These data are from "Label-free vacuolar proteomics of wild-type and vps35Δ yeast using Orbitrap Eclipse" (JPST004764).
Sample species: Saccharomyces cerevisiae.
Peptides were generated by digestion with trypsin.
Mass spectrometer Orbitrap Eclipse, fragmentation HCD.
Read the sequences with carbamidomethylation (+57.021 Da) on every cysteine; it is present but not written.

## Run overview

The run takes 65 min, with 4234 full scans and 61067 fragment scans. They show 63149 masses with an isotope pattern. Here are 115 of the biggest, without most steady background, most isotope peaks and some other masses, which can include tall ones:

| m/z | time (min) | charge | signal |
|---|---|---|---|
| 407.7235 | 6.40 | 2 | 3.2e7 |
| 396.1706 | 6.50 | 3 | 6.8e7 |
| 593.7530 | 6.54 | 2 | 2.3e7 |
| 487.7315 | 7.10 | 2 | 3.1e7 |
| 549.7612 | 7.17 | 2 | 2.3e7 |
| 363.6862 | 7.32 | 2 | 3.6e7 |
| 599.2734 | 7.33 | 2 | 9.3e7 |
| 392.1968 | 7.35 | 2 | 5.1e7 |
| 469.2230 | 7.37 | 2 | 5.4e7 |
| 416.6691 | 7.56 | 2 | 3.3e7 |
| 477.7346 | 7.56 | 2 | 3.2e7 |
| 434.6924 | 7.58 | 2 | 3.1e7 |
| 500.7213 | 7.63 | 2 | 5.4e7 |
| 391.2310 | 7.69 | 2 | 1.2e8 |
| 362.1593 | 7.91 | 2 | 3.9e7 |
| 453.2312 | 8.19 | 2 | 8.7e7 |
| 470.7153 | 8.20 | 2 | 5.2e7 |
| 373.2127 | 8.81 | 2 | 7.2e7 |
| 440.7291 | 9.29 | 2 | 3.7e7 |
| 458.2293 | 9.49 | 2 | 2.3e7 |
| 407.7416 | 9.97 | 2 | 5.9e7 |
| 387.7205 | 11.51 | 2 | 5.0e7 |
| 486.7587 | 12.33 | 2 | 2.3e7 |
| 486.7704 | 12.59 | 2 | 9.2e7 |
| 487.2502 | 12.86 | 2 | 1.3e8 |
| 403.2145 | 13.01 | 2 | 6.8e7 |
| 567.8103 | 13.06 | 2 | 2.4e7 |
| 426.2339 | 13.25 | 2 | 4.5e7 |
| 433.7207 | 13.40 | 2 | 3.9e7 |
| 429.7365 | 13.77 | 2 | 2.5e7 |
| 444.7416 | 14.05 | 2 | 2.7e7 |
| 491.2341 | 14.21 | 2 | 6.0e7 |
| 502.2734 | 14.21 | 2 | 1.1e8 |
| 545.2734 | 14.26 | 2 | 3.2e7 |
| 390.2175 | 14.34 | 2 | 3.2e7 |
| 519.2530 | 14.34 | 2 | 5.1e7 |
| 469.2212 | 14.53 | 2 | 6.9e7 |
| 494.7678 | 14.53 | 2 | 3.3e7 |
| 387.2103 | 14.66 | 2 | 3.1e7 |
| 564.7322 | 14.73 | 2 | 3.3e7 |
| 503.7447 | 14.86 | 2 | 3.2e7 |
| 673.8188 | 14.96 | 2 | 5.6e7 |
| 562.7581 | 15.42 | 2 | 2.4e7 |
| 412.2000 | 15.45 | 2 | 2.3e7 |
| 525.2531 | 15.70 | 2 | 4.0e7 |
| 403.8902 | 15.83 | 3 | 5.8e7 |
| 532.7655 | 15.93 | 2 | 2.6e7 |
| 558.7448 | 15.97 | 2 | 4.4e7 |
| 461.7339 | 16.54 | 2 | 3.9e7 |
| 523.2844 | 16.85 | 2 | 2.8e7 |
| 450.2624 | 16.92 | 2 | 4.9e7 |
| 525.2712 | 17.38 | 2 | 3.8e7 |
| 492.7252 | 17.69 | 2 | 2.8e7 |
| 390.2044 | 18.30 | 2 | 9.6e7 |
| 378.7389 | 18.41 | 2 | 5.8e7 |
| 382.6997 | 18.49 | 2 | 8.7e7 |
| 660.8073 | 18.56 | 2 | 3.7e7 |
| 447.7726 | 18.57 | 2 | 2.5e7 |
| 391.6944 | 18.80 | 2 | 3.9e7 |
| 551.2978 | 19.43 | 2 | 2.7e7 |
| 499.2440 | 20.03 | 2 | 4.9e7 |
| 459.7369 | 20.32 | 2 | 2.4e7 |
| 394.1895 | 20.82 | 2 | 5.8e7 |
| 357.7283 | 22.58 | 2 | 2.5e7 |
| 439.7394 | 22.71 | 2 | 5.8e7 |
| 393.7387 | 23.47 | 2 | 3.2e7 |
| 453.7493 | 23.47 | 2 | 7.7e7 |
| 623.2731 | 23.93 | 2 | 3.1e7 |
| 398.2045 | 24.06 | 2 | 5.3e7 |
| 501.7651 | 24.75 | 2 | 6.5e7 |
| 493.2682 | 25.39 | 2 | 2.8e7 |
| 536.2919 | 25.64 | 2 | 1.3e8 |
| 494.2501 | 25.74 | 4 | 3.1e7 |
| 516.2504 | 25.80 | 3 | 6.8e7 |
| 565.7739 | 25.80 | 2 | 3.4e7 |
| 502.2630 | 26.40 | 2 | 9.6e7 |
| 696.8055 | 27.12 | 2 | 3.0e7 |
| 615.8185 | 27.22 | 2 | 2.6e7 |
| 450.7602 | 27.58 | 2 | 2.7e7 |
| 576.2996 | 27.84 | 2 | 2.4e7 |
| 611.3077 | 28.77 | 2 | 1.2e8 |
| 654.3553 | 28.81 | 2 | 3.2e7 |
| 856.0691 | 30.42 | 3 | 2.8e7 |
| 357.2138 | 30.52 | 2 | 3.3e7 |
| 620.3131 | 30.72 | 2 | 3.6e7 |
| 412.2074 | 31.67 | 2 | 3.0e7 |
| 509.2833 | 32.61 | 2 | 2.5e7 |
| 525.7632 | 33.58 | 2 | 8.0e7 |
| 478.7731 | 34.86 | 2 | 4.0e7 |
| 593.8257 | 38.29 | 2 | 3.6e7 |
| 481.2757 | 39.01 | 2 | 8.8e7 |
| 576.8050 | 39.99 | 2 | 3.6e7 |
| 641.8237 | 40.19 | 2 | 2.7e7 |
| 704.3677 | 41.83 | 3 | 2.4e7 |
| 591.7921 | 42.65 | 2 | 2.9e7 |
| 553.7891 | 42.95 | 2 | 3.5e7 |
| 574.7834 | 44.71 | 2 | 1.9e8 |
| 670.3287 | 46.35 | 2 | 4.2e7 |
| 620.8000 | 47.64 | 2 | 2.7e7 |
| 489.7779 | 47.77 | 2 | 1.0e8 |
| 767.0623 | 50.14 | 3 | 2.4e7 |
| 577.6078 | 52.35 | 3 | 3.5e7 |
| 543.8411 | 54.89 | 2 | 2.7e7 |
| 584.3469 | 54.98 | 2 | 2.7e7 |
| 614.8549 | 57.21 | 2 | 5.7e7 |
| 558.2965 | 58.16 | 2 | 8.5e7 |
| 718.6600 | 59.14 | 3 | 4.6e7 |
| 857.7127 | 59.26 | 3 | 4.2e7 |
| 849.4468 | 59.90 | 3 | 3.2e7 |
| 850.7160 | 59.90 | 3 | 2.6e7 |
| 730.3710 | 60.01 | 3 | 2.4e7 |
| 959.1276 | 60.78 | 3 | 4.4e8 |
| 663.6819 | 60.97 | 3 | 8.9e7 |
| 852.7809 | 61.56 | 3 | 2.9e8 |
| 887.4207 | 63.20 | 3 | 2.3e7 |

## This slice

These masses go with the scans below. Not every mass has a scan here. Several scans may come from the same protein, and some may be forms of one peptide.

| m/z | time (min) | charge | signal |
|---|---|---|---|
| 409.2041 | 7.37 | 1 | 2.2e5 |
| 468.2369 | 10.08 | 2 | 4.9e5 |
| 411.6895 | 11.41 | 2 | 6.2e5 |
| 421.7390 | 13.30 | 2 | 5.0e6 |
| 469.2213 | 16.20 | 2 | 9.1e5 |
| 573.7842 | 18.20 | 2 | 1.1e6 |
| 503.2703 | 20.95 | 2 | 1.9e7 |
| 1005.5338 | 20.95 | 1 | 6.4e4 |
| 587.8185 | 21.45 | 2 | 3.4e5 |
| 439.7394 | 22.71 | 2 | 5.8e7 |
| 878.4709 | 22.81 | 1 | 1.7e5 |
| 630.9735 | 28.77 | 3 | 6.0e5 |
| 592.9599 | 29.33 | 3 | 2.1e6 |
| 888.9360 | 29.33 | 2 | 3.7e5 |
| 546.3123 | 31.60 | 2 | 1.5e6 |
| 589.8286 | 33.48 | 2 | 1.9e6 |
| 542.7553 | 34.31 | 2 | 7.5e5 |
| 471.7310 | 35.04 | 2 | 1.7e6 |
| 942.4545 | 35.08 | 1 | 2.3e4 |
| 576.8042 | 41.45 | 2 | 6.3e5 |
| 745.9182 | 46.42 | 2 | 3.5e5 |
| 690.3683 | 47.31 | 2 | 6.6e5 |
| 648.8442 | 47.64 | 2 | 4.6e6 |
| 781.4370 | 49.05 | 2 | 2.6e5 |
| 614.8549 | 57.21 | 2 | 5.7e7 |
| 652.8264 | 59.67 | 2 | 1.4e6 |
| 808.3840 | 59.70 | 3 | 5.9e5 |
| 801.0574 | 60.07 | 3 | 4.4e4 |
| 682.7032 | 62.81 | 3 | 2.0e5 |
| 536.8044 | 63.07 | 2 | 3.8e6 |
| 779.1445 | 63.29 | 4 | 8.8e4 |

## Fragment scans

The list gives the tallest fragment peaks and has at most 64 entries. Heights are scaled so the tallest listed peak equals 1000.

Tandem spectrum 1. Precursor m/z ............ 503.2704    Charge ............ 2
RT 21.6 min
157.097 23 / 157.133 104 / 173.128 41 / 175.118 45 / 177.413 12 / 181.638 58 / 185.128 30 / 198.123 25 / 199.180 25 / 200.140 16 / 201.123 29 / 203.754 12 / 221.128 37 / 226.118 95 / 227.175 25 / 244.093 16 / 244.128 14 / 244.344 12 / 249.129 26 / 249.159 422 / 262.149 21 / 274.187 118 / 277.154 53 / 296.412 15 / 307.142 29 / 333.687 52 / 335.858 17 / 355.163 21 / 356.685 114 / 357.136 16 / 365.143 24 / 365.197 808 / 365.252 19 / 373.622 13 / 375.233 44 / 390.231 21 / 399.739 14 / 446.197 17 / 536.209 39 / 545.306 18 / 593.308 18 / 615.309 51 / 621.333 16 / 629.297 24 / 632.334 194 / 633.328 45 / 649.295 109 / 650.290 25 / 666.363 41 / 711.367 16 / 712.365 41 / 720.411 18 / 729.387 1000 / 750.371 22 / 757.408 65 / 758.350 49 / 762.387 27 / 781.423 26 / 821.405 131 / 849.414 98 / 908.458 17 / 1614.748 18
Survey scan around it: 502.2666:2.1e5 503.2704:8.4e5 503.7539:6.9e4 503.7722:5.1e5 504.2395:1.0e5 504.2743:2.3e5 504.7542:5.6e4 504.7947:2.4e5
Candidate peptides:
1. YIPQEISR, near certain
Marked peaks:
| m/z | ion |
|---|---|
| 729.39 | y6 |
| 365.20 | y6^2 |
| 249.16 | a2 |
| 632.33 | y5 |
| 356.69 | y6-17^2 |
| 226.12 | internal-PQ |
| 277.15 | b2 |
| 615.31 | y5-17 |
| 175.12 | y1 |
| 375.23 | y3 |
| 712.37 | y6-17 |
| 173.13 | internal-IS-28 |
| 201.12 | internal-IS |
| 198.12 | internal-PQ-28 |
| 262.15 | y2 |
| 355.16 | internal-PQE |
| 244.13 | y4-17^2 |

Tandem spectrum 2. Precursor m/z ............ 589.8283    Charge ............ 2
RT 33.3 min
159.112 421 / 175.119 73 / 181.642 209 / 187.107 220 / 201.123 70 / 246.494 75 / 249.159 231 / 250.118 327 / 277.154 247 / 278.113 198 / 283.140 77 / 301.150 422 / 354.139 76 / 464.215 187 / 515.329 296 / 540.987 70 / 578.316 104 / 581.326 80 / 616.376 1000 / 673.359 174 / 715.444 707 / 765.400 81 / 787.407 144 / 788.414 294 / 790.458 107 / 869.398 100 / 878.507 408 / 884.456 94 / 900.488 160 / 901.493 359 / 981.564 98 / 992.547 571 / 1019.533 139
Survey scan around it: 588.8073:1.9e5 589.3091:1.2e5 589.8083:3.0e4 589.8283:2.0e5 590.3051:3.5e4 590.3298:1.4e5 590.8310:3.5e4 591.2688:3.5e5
Candidate peptides:
1. SVNYVTGVIAR, near certain
Marked peaks:
| m/z | ion |
|---|---|
| 616.38 | y6 |
| 715.44 | y7 |
| 992.55 | y9 |
| 301.15 | b3 |
| 159.11 | a2 |
| 878.51 | y8 |
| 250.12 | internal-NY-28 |
| 515.33 | y5 |
| 187.11 | b2 |
| 278.11 | internal-NY |
| 464.22 | b4 |
| 283.14 | b3-18 |
| 175.12 | y1 |
| 201.12 | internal-VT |

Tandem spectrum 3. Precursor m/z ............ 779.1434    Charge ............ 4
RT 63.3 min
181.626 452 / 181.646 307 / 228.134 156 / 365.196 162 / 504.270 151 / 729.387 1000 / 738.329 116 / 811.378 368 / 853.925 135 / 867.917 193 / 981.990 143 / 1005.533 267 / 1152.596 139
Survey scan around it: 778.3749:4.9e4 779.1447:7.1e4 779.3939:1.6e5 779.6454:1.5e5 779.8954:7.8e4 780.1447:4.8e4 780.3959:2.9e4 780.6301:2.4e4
Candidate peptides:
1. (ac)-AEKEEAIFRSAEM(ox)ALVQFYIPQEISR, toss-up
Marked peaks:
| m/z | ion |
|---|---|
| 729.39 | y6 |
| 811.38 | b14^2 |
| 1005.53 | y8 |
| 867.92 | b15^2 |
| 365.20 | y6^2 |
| 228.13 | internal-VQ |
| 504.27 | y4 |
| 1152.60 | y9 |

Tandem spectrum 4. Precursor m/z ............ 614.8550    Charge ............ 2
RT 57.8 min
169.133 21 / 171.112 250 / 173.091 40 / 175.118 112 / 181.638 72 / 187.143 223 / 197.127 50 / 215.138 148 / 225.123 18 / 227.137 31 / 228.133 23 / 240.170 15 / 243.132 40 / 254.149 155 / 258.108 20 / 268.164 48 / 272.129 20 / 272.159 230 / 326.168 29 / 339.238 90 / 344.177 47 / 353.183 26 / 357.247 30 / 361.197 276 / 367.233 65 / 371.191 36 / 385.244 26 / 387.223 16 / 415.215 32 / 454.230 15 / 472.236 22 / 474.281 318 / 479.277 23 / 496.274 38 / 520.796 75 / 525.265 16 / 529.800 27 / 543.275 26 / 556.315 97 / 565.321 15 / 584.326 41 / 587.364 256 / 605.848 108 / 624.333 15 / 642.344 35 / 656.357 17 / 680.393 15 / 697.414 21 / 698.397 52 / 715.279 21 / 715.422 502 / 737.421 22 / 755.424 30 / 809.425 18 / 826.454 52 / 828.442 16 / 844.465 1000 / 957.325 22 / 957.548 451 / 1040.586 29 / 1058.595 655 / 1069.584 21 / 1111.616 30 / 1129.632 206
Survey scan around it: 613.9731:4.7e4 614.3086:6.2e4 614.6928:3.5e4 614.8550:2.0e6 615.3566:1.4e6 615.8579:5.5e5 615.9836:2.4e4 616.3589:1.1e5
Candidate peptides:
1. VATLEQILWR, near certain
Marked peaks:
| m/z | ion |
|---|---|
| 844.47 | y6 |
| 1058.60 | y8 |
| 715.42 | y5 |
| 957.55 | y7 |
| 474.28 | y3 |
| 361.20 | y2 |
| 587.36 | y4 |
| 171.11 | b2 |
| 272.16 | b3 |
| 187.14 | internal-TL-28 |
| 1129.63 | y9 |
| 254.15 | b3-18 |
| 215.14 | internal-TL |
| 175.12 | y1 |
| 605.85 | precursor-18^2 |
| 556.32 | y9-18^2 |
| 520.80 | y8-18^2 |
| 367.23 | b4-18 |
| 698.40 | y5-17 |
| 826.45 | y6-18 |
| 197.13 | internal-TL-18 |
| 344.18 | internal-TLE |
| 173.09 | internal-AT |
| 243.13 | internal-LE |
| 496.27 | b5-18 |
| 371.19 | internal-LEQ |
| 642.34 | b6 |
| 415.22 | internal-ATLE |
| 1111.62 | y9-18 |
| 357.25 | a4 |
| 755.42 | b7 |
| 1040.59 | y8-18 |
| 326.17 | internal-TLE-18 |
| 529.80 | y8^2 |
| 353.18 | internal-LEQ-18 |
| 385.24 | b4 |
| 479.28 | y7^2 |
| 737.42 | b7-18 |
| 472.24 | internal-TLEQ |
| 258.11 | internal-EQ |
| 225.12 | internal-LE-18 |
| 624.33 | b6-18 |
| 565.32 | y9^2 |

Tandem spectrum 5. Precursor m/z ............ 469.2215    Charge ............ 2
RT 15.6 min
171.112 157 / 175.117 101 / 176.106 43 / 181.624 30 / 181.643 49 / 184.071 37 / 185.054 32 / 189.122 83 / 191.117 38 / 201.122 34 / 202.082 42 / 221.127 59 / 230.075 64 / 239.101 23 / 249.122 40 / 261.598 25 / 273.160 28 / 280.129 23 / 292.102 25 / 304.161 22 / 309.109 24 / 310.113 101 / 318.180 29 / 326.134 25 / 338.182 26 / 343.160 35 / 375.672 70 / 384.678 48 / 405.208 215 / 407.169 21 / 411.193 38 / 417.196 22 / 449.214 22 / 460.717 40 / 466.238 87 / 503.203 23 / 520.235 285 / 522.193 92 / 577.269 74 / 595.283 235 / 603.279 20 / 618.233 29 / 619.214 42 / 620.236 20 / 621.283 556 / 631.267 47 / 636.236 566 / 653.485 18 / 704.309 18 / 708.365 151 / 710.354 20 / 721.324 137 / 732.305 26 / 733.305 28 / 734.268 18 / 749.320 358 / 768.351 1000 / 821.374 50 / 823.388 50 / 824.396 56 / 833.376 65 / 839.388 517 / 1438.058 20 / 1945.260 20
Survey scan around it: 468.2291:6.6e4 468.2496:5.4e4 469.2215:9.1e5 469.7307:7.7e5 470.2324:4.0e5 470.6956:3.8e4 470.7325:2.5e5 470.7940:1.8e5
Candidate peptides:
1. NDLEQYR, near certain
Marked peaks:
| m/z | ion |
|---|---|
| 595.28 | y4 |
| 708.37 | y5 |
| 175.12 | y1 |
| 466.24 | y3 |
| 577.27 | y4-18 |
| 230.08 | b2 |
| 823.39 | y6 |
| 202.08 | a2 |
| 343.16 | b3 |
| 338.18 | y2 |
| 326.13 | b3-17 |
| 449.21 | y3-17 |

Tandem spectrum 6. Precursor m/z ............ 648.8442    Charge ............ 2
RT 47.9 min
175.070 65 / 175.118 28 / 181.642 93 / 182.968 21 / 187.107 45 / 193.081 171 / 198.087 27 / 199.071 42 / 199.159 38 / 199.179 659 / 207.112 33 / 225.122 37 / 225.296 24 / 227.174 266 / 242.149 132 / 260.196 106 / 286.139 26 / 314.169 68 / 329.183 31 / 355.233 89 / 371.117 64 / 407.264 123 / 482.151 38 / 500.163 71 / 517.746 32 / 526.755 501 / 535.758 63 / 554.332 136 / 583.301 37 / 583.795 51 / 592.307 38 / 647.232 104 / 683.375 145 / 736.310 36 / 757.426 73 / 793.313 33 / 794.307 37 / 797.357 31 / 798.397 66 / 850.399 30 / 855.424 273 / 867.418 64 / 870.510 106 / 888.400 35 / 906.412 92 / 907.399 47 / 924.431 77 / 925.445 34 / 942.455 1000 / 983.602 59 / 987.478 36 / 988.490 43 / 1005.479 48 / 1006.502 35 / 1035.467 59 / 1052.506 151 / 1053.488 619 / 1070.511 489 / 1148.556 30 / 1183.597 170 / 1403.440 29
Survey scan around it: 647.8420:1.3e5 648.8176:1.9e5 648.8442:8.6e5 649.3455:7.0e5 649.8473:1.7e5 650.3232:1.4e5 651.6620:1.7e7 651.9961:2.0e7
Candidate peptides:
1. ILQSGDEFFLK, near certain
Marked peaks:
| m/z | ion |
|---|---|
| 942.46 | y8 |
| 199.18 | a2 |
| 1053.49 | y9-17 |
| 526.76 | y9-18^2 |
| 1070.51 | y9 |
| 855.42 | y7 |
| 227.17 | b2 |
| 1183.60 | y10 |
| 1052.51 | y9-18 |
| 683.38 | y5 |
| 554.33 | y4 |
| 242.15 | internal-LQ |
| 407.26 | y3 |
| 260.20 | y2 |
| 355.23 | b3 |
| 798.40 | y6 |
| 535.76 | y9^2 |
| 592.31 | y10^2 |
| 583.30 | y10-18^2 |
| 329.18 | internal-LQS |

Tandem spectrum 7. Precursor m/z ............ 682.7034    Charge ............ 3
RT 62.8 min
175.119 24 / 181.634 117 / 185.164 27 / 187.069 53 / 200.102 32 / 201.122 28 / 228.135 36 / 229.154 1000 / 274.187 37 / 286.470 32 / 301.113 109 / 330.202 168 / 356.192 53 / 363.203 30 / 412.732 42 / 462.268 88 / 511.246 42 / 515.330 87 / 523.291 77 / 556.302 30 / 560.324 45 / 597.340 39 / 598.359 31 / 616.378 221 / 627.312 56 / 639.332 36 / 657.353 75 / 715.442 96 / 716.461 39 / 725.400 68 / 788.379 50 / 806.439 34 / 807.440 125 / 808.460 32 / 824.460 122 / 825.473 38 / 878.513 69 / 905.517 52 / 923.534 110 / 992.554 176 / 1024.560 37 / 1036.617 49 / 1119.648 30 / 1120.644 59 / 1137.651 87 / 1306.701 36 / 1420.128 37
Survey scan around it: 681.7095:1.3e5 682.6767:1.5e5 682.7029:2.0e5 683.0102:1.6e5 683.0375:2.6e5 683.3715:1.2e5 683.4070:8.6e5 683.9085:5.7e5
Against scan 2, the neutral mass is about 867.45 Da heavier. Shared peaks include that scan's y1, y5, y6, y7, y8 and y9.
Candidate peptides:
1. GENIAAAIGASVNYVTGVIAR, near certain
Marked peaks:
| m/z | ion |
|---|---|
| 616.38 | y6 |
| 992.55 | y9 |
| 301.11 | b3 |
| 715.44 | y7 |
| 515.33 | y5 |
| 878.51 | y8 |
| 627.31 | b7 |
| 187.07 | b2 |
| 1306.70 | y13 |
| 598.36 | y6-18 |
| 175.12 | y1 |

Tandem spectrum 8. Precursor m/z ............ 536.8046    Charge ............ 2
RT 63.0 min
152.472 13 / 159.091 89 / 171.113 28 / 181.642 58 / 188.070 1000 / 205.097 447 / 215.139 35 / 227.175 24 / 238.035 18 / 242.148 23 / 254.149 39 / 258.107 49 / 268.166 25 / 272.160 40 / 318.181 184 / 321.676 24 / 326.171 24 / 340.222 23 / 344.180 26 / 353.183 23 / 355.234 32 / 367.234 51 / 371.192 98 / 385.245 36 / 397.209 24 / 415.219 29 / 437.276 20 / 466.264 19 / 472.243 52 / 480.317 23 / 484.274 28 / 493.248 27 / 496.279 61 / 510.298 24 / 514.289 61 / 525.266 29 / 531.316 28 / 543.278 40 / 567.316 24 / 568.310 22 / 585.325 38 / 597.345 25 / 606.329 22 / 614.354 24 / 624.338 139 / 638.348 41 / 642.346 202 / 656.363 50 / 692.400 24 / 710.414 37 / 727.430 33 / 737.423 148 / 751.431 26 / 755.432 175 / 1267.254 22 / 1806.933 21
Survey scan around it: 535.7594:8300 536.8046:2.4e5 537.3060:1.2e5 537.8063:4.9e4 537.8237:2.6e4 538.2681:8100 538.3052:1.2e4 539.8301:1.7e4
Against scan 4, the neutral mass is about 156.10 Da lighter. The peaks in common include that scan's b2, b3, b4, b6 and b7. Moved by the same mass: scan 4's y2 to 205.10 (y1 here), y3 to 318.18 (y2 here).
Candidate peptides:
1. VATLEQILW, near certain
Marked peaks:
| m/z | ion |
|---|---|
| 205.10 | y1 |
| 642.35 | b6 |
| 318.18 | y2 |
| 755.43 | b7 |
| 737.42 | b7-18 |
| 624.34 | b6-18 |
| 371.19 | internal-LEQ |
| 159.09 | W immonium |
| 496.28 | b5-18 |
| 514.29 | b5 |
| 472.24 | internal-TLEQ |
| 367.23 | b4-18 |
| 258.11 | internal-EQ |
| 272.16 | b3 |
| 254.15 | b3-18 |
| 385.25 | b4 |
| 215.14 | internal-TL |
| 727.43 | a7 |
| 355.23 | internal-QIL |
| 415.22 | internal-ATLE |
| 484.27 | internal-LEQI |
| 171.11 | b2 |
| 344.18 | internal-TLE |
| 614.35 | a6 |
| 227.18 | internal-IL |
| 326.17 | internal-TLE-18 |
| 242.15 | internal-QI |
| 353.18 | internal-LEQ-18 |

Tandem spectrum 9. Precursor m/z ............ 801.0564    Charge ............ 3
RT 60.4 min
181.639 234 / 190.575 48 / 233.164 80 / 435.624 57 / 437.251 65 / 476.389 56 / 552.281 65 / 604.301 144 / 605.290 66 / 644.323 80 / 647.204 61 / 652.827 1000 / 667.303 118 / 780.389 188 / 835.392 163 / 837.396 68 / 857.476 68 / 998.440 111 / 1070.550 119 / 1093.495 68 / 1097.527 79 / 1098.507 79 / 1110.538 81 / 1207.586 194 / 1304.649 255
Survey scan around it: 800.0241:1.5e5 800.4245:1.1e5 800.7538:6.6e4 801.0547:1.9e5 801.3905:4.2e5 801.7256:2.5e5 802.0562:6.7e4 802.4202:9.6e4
Candidate peptides:
1. YLDGSGELYVPPSGSVIDDYVR, very likely
Marked peaks:
| m/z | ion |
|---|---|
| 652.83 | y12^2 |
| 1304.65 | y12 |
| 1207.59 | y11 |
| 780.39 | y6 |
| 835.39 | b8 |
| 604.30 | y11^2 |
| 667.30 | y5 |
| 998.44 | b9 |
| 1110.54 | y10 |
| 644.32 | y12-17^2 |
| 1097.53 | b10 |
| 1093.50 | y10-17 |
| 437.25 | y3 |
| 552.28 | y4 |

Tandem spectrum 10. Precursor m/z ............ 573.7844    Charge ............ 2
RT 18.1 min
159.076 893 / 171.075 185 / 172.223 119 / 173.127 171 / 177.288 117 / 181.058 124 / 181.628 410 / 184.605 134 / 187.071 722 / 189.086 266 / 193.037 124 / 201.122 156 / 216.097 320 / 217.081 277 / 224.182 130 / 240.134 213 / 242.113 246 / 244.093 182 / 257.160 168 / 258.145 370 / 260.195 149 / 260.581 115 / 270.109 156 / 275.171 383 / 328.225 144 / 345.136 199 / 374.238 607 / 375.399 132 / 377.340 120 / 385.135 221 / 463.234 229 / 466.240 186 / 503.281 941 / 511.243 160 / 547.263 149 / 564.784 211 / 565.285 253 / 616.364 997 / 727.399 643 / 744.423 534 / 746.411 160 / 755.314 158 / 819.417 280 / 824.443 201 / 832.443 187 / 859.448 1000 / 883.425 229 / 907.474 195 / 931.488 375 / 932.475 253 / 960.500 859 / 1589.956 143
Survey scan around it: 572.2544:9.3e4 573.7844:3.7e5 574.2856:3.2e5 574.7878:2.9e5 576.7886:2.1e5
Candidate peptides:
1. DATDQIEVQK, near certain
Marked peaks:
| m/z | ion |
|---|---|
| 859.45 | y7 |
| 616.36 | y5 |
| 503.28 | y4 |
| 159.08 | a2 |
| 960.50 | y8 |
| 187.07 | b2 |
| 727.40 | y6-17 |
| 374.24 | y3 |
| 744.42 | y6 |
| 275.17 | y2 |
| 258.15 | y2-17 |
| 216.10 | internal-DQ-28 |
| 217.08 | internal-TD |
| 189.09 | internal-TD-28 |
| 565.29 | precursor-18^2+i |
| 385.14 | b4-18 |
| 564.78 | precursor-18^2 |
| 244.09 | internal-DQ |
| 257.16 | y2-18 |
| 755.31 | b7-18 |
| 270.11 | b3-18 |

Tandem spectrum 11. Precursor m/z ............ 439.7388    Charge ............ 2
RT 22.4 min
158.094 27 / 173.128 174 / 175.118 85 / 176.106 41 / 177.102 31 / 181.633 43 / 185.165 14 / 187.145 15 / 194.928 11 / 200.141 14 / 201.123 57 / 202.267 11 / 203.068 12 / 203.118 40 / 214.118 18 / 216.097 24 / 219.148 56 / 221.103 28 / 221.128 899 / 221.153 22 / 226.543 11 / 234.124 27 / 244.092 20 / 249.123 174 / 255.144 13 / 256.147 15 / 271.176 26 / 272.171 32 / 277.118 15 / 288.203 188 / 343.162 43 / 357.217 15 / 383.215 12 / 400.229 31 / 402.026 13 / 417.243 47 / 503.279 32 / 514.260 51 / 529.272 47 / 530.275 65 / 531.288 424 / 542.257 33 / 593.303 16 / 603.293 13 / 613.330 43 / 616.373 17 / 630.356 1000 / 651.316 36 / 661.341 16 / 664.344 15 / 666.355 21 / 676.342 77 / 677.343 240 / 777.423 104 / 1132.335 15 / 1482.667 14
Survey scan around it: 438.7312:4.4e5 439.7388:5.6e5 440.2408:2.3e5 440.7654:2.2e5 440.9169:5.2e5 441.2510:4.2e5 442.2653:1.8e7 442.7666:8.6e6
Candidate peptides:
1. TFVNEIR, near certain
Marked peaks:
| m/z | ion |
|---|---|
| 630.36 | y5 |
| 221.13 | a2 |
| 531.29 | y4 |
| 288.20 | y2 |
| 249.12 | b2 |
| 777.42 | y6 |
| 175.12 | y1 |
| 514.26 | y4-17 |
| 417.24 | y3 |
| 343.16 | internal-VNE |
| 613.33 | y5-17 |
| 158.09 | y1-17 |
| 271.18 | y2-17 |
| 216.10 | internal-NE-28 |
| 244.09 | internal-NE |
| 214.12 | internal-VN |

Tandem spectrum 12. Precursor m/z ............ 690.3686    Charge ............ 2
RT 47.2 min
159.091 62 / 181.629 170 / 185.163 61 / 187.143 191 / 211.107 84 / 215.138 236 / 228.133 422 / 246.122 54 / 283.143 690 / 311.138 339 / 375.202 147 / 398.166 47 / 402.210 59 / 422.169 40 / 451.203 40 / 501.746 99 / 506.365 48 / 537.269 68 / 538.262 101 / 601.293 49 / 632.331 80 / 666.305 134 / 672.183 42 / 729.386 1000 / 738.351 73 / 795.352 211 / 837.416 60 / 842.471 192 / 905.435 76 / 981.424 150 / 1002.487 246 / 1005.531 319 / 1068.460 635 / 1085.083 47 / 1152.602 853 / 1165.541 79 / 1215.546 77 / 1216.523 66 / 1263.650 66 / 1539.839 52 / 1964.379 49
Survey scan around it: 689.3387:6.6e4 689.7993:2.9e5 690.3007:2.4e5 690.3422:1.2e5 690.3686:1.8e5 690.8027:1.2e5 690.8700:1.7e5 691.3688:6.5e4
Candidate peptides:
1. VQFYIPQEISR, near certain
Marked peaks:
| m/z | ion |
|---|---|
| 729.39 | y6 |
| 1152.60 | y9 |
| 283.14 | internal-FY-28 |
| 228.13 | b2 |
| 311.14 | internal-FY |
| 1005.53 | y8 |
| 842.47 | y7 |
| 375.20 | b3 |
| 538.26 | b4 |
| 211.11 | b2-17 |
| 632.33 | y5 |

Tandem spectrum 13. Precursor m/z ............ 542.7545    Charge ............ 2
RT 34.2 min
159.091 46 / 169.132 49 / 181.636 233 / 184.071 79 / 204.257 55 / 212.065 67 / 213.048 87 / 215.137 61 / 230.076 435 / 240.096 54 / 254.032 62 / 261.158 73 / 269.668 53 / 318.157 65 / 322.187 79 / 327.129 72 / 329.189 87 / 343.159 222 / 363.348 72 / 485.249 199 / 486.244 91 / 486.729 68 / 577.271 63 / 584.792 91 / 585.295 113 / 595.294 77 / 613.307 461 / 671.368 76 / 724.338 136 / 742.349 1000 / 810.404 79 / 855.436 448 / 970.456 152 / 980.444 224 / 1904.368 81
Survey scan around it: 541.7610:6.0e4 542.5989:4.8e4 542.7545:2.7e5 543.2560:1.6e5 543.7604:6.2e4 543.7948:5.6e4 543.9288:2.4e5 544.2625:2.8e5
Against scan 5, this peptide measures about 147.07 Da heavier. Recurring here: that scan's b2 and b3. Moved by the same mass: that scan's y1 to 322.19 (y2 here), y2 to 485.25 (y3 here), y3 to 613.31 (y4 here), y4 to 742.35 (y5 here), y5 to 855.44 (y6 here).
Candidate peptides:
1. NDLEQYRF, near certain
Marked peaks:
| m/z | ion |
|---|---|
| 742.35 | y5 |
| 613.31 | y4 |
| 855.44 | y6 |
| 230.08 | b2 |
| 343.16 | b3 |
| 485.25 | y3 |
| 970.46 | y7 |
| 724.34 | y5-18 |
| 213.05 | b2-17 |
| 322.19 | y2 |
| 595.29 | y4-18 |
| 212.07 | b2-18 |
| 577.27 | internal-EQYR |

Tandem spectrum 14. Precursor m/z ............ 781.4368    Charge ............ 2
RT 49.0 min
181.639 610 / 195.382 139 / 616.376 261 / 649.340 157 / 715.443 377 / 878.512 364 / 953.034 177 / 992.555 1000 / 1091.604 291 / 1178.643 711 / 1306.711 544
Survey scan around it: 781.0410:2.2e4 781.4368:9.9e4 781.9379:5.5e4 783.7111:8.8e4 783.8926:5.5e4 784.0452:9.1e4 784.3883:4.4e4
Relative to scan 2, this peptide measures about 383.22 Da heavier. Shared peaks include that scan's y6, y7, y8 and y9.
Candidate peptides:
1. AAIGASVNYVTGVIAR, very likely
Marked peaks:
| m/z | ion |
|---|---|
| 992.56 | y9 |
| 1178.64 | y11 |
| 1306.71 | y13 |
| 715.44 | y7 |
| 878.51 | y8 |
| 1091.60 | y10 |
| 616.38 | y6 |

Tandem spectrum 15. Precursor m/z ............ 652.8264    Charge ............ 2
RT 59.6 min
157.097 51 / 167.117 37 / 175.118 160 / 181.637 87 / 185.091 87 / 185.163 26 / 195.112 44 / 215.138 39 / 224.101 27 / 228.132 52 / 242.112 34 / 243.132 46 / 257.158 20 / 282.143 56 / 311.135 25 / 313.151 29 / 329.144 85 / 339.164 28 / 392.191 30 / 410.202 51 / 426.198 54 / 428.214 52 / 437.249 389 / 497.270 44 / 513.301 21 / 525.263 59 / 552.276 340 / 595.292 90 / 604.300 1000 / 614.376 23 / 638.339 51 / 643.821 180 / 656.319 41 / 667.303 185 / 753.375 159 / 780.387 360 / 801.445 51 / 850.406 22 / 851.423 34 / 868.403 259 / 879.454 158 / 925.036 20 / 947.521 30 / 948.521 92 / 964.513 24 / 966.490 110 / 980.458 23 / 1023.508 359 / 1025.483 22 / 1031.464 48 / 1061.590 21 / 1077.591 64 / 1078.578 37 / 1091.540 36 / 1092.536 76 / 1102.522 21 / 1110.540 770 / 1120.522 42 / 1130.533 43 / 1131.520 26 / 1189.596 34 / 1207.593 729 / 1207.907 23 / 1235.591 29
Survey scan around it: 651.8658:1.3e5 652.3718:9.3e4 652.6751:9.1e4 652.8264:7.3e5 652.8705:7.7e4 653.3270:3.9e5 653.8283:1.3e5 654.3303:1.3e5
Against scan 9, this peptide measures about 1096.51 Da lighter. Recurring here: that scan's y3, y4, y5, y6, y10, y11 and y11^2.
Candidate peptides:
1. PPSGSVIDDYVR, near certain
Marked peaks:
| m/z | ion |
|---|---|
| 604.30 | y11^2 |
| 1110.54 | y10 |
| 1207.59 | y11 |
| 437.25 | y3 |
| 780.39 | y6 |
| 1023.51 | y9 |
| 552.28 | y4 |
| 868.40 | b9 |
| 667.30 | y5 |
| 643.82 | precursor-18^2 |
| 175.12 | y1 |
| 753.38 | b8 |
| 879.45 | y7 |
| 966.49 | y8 |
| 595.29 | y11-18^2 |
| 185.09 | internal-PS |
| 329.14 | internal-PSGS |
| 1092.54 | y10-18 |
| 525.26 | b6 |
| 282.14 | b3 |
| 426.20 | b5 |
| 428.21 | internal-PSGSV |
| 157.10 | internal-PS-28 |
| 1031.46 | b10 |
| 195.11 | b2 |
| 497.27 | a6 |
| 1130.53 | b11 |
| 167.12 | a2 |
| 242.11 | internal-PSG |
| 339.16 | b4 |
| 224.10 | internal-PSG-18 |
| 257.16 | y2-17 |

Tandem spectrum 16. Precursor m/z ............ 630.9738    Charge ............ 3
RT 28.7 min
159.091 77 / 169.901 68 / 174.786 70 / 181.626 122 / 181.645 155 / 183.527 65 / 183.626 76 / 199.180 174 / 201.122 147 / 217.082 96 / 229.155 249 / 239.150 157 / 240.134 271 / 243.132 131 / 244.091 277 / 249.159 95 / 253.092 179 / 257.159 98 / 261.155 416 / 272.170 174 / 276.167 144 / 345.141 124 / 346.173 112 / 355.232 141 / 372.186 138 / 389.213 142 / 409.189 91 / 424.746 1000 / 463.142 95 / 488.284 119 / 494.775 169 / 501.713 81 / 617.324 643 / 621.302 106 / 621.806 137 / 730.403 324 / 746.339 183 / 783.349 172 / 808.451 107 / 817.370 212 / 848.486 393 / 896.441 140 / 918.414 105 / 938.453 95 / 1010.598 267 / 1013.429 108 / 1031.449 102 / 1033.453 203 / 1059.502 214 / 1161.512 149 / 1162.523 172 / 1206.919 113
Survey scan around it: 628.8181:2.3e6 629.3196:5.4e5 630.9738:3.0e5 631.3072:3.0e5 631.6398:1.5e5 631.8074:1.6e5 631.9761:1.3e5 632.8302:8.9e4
Candidate peptides:
1. LIQM(ox)EDATDQIEVQKN, near certain
Marked peaks:
| m/z | ion |
|---|---|
| 617.32 | y5 |
| 261.16 | y2 |
| 730.40 | y6 |
| 817.37 | b7 |
| 1033.45 | b9 |
| 746.34 | b6 |
| 199.18 | a2 |
| 1162.52 | b10+i |
| 1161.51 | b10 |
| 389.21 | y3 |
| 355.23 | b3 |
| 372.19 | y3-17 |
| 621.81 | y11-18^2 |
| 345.14 | internal-TDQ |
| 488.28 | y4 |
| 918.41 | b8 |

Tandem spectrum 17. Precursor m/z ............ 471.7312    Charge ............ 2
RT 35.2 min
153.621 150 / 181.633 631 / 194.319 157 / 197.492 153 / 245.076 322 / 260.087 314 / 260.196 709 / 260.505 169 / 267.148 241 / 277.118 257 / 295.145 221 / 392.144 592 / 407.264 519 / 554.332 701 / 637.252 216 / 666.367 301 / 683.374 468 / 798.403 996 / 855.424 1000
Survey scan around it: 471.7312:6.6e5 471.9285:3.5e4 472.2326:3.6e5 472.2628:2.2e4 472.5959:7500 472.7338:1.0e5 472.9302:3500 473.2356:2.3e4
Compared with scan 6, the neutral mass is about 354.23 Da lighter. The peaks in common include that scan's y2, y3, y4, y5, y6 and y7.
Candidate peptides:
1. SGDEFFLK, near certain
Marked peaks:
| m/z | ion |
|---|---|
| 855.42 | y7 |
| 798.40 | y6 |
| 260.20 | y2 |
| 554.33 | y4 |
| 392.14 | internal-DEF |
| 407.26 | y3 |
| 683.37 | y5 |
| 245.08 | internal-DE |
| 260.09 | b3 |
| 277.12 | internal-EF |
| 267.15 | internal-FF-28 |
| 295.15 | internal-FF |

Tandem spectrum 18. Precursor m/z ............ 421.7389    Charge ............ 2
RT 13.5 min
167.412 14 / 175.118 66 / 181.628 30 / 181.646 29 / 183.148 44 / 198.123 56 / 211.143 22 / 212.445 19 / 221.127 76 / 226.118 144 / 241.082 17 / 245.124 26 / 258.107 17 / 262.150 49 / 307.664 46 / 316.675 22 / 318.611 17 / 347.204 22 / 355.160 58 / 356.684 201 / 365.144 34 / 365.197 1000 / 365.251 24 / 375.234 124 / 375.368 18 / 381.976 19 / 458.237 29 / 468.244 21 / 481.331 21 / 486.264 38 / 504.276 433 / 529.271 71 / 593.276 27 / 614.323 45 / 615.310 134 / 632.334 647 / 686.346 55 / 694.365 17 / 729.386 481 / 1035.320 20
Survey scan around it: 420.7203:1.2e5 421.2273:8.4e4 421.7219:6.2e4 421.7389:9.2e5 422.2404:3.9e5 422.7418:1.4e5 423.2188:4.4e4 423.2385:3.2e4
Compared with scan 1, the neutral mass is about 163.06 Da lighter. Shared peaks include that scan's y1, y2, y3, y5, y6 and y6^2.
Candidate peptides:
1. IPQEISR, near certain
Marked peaks:
| m/z | ion |
|---|---|
| 365.20 | y6^2 |
| 632.33 | y5 |
| 729.39 | y6 |
| 504.28 | y4 |
| 356.68 | y6-17^2 |
| 226.12 | internal-PQ |
| 615.31 | y5-17 |
| 375.23 | y3 |
| 175.12 | y1 |
| 355.16 | internal-PQE |
| 198.12 | internal-PQ-28 |
| 262.15 | y2 |
| 307.66 | y5-18^2 |
| 614.32 | y5-18 |
| 183.15 | a2 |
| 486.26 | y4-18 |
| 245.12 | y2-17 |
| 211.14 | b2 |
| 468.24 | b4 |
| 258.11 | internal-QE |

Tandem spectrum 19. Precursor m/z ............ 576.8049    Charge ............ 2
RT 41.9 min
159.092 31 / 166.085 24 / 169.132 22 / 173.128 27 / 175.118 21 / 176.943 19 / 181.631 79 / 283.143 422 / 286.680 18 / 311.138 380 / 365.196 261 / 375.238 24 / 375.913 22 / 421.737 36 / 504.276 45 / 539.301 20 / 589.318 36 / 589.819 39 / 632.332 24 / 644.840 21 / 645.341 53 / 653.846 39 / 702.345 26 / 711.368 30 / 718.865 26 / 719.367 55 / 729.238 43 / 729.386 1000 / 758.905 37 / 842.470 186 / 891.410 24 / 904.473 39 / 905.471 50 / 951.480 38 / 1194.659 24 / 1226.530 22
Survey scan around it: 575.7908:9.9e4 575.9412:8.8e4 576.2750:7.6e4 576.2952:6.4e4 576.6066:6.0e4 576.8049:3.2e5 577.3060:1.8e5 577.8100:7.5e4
Relative to scan 1, the neutral mass is about 147.07 Da heavier. Shared peaks include that scan's y1, y3, y5, y6 and y6^2.
Candidate peptides:
1. FYIPQEISR, near certain
Marked peaks:
| m/z | ion |
|---|---|
| 729.39 | y6 |
| 283.14 | a2 |
| 311.14 | b2 |
| 365.20 | y6^2 |
| 842.47 | y7 |
| 504.28 | y4 |
| 421.74 | y7^2 |
| 711.37 | y6-18 |
| 632.33 | y5 |
| 375.24 | y3 |
| 175.12 | y1 |

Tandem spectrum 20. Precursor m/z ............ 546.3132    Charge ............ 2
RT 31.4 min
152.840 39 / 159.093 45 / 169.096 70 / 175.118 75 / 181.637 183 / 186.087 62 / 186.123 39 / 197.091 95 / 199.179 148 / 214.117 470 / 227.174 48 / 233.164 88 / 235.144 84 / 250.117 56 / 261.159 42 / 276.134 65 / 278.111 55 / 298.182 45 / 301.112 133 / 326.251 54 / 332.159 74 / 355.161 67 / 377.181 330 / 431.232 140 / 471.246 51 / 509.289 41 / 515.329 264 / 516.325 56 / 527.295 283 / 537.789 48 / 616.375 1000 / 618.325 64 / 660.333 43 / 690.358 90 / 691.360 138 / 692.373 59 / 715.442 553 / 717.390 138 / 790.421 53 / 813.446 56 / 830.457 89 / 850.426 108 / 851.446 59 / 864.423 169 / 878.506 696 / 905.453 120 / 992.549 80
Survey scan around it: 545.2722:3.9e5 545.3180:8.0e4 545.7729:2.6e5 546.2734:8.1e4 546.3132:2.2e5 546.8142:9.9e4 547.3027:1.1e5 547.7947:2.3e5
Compared with scan 2, the neutral mass is about 87.03 Da lighter. Recurring here: that scan's y1, y5, y6, y7, y8 and y9. Shifted by that mass: scan 2's b3 to 214.12 (b2 here), b4 to 377.18 (b3 here).
Candidate peptides:
1. VNYVTGVIAR, near certain
Marked peaks:
| m/z | ion |
|---|---|
| 616.38 | y6 |
| 878.51 | y8 |
| 715.44 | y7 |
| 214.12 | b2 |
| 377.18 | b3 |
| 515.33 | y5 |
| 197.09 | b2-17 |
| 992.55 | y9 |
| 175.12 | y1 |
| 250.12 | internal-NY-28 |
| 278.11 | internal-NY |
| 186.12 | a2 |

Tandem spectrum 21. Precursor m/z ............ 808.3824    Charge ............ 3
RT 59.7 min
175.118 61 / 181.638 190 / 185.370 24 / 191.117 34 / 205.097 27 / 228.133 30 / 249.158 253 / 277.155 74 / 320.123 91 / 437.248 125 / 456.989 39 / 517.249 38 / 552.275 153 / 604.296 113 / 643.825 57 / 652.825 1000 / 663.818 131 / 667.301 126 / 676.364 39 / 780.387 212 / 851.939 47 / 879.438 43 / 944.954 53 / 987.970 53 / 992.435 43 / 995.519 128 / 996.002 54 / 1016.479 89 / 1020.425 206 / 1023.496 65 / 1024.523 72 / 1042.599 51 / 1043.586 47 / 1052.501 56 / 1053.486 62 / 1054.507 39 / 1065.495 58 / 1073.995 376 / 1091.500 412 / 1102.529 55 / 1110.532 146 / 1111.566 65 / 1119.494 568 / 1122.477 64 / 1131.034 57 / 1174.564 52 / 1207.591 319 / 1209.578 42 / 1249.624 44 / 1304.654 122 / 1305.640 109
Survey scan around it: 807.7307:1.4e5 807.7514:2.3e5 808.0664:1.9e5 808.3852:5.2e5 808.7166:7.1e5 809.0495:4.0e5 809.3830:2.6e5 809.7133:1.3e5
Against scan 9, the neutral mass is about 21.98 Da heavier. Recurring here: that scan's y4, y5, y6, y10, y11, y11^2, y12 and y12^2. Moved by the same mass: scan 9's b9 to 1020.43, b10 to 1119.49.
Candidate peptides:
1. YLDGSGELYVPPSGSVIDDYVR + a sodium ion in place of a proton (+21.982 Da) (site open), very likely
Marked peaks:
| m/z | ion |
|---|---|
| 652.83 | y12^2 |
| 1119.49 | b10 |
| 1091.50 | a10 |
| 1074.00 | y20^2 |
| 1207.59 | y11 |
| 249.16 | a2 |
| 780.39 | y6 |
| 1020.43 | b9 |
| 552.28 | y4 |
| 1110.53 | y10 |
| 667.30 | y5 |
| 437.25 | y3 |
| 1304.65 | y12 |
| 604.30 | y11^2 |
| 1016.48 | y19^2 |
| 277.16 | b2 |
| 1023.50 | y9 |
| 175.12 | y1 |
| 643.83 | y12-18^2 |
| 987.97 | y18^2 |
| 992.44 | a9 |

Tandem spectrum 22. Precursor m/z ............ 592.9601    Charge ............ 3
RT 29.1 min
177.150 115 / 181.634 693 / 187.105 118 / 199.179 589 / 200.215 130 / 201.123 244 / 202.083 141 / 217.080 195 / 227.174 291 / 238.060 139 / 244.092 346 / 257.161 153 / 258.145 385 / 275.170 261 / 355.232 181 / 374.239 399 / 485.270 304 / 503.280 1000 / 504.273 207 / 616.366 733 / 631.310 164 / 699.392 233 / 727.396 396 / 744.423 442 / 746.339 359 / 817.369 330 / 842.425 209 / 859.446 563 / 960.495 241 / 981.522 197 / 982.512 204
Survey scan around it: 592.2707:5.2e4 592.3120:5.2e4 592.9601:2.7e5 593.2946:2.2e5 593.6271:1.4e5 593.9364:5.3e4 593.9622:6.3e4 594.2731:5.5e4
Relative to scan 16, the neutral mass is about 114.04 Da lighter. Shared peaks include that scan's b3, b6 and b7. Shifted by that mass: scan 16's y3 to 275.17 (y2 here), y4 to 374.24 (y3 here), y5 to 503.28 (y4 here), y6 to 616.37 (y5 here).
Candidate peptides:
1. LIQM(ox)EDATDQIEVQK, near certain
Marked peaks:
| m/z | ion |
|---|---|
| 503.28 | y4 |
| 616.37 | y5 |
| 199.18 | a2 |
| 859.45 | y7 |
| 744.42 | y6 |
| 374.24 | y3 |
| 727.40 | y6-17 |
| 258.15 | y2-17 |
| 746.34 | b6 |
| 244.09 | internal-DQ |
| 817.37 | b7 |
| 485.27 | y4-18 |
| 227.17 | b2 |
| 275.17 | y2 |
| 960.50 | y8 |
| 842.43 | y7-17 |
| 217.08 | internal-TD |
| 355.23 | b3 |
| 631.31 | b5 |
| 257.16 | y2-18 |

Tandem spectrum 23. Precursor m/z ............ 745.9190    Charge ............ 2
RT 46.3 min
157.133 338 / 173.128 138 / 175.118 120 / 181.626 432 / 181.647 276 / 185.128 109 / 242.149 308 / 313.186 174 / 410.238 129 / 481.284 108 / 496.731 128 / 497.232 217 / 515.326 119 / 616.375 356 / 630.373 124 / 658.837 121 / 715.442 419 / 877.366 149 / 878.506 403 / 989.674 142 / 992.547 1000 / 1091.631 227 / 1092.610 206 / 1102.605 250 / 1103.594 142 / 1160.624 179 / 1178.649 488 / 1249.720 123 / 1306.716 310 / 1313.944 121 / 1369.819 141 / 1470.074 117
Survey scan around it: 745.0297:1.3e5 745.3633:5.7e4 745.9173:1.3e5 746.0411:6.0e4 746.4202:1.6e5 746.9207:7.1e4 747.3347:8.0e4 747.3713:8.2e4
Compared with scan 14, the neutral mass is about 71.04 Da lighter. The peaks in common include scan 14's y6, y7, y8, y9, y11 and y13.
Candidate peptides:
1. AIGASVNYVTGVIAR, near certain
Marked peaks:
| m/z | ion |
|---|---|
| 992.55 | y9 |
| 1178.65 | y11 |
| 715.44 | y7 |
| 878.51 | y8 |
| 616.38 | y6 |
| 157.13 | a2 |
| 1306.72 | y13 |
| 242.15 | b3 |
| 313.19 | b4 |
| 175.12 | y1 |
| 515.33 | y5 |
| 185.13 | b2 |

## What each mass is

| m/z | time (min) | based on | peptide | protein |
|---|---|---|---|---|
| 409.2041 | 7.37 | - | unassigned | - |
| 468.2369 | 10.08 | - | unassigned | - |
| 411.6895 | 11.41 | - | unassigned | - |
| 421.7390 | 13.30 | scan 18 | IPQEISR | VPH1 |
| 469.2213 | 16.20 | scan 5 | NDLEQYR | VPH1 |
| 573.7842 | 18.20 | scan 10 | DATDQIEVQK | VPH1 |
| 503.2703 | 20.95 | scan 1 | YIPQEISR | VPH1 |
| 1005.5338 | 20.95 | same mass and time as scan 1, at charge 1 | YIPQEISR | VPH1 |
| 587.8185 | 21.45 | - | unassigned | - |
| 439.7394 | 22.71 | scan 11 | TFVNEIR | VPH1 |
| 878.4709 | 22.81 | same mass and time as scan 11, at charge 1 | TFVNEIR | VPH1 |
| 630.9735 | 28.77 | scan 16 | LIQM(ox)EDATDQIEVQKN | VPH1 |
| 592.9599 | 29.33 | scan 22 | LIQM(ox)EDATDQIEVQK | VPH1 |
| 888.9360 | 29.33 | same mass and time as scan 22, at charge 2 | LIQM(ox)EDATDQIEVQK | VPH1 |
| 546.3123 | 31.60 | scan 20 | VNYVTGVIAR | VPH1 |
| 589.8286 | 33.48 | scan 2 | SVNYVTGVIAR | VPH1 |
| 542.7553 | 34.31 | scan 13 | NDLEQYRF | VPH1 |
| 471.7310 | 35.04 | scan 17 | SGDEFFLK | VPH1 |
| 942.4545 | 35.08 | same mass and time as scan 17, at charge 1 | SGDEFFLK | VPH1 |
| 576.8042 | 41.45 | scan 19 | FYIPQEISR | VPH1 |
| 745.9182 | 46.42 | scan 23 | AIGASVNYVTGVIAR | VPH1 |
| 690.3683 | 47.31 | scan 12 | VQFYIPQEISR | VPH1 |
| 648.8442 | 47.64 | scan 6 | ILQSGDEFFLK | VPH1 |
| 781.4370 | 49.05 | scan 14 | AAIGASVNYVTGVIAR | VPH1 |
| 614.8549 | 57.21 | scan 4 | VATLEQILWR | VPH1 |
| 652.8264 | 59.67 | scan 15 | PPSGSVIDDYVR | VPH1 |
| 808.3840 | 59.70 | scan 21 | YLDGSGELYVPPSGSVIDDYVR and a sodium ion in place of a proton (+21.982 Da), position not fixed by the fragments | VPH1 |
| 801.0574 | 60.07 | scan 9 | YLDGSGELYVPPSGSVIDDYVR | VPH1 |
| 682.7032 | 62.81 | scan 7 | GENIAAAIGASVNYVTGVIAR | VPH1 |
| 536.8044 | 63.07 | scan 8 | VATLEQILW | VPH1 |
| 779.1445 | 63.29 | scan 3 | (ac)-AEKEEAIFRSAEM(ox)ALVQFYIPQEISR (uncertain) | VPH1, if the peptide is right |

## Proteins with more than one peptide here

- Scans 1, 2, 4, 5, 6, 7, 8, 9, 10, 11, 12, 13, 14, 15, 16, 17, 18, 19, 20, 21, 22 and 23: 21 peptides of V-type proton ATPase subunit a, vacuolar isoform (VPH1, P32563). These scans cover residues 17-27, 54-60, 91-112, 121-154, 173-193 and 196-205 of its 840 residues. Scan 3 may belong here too.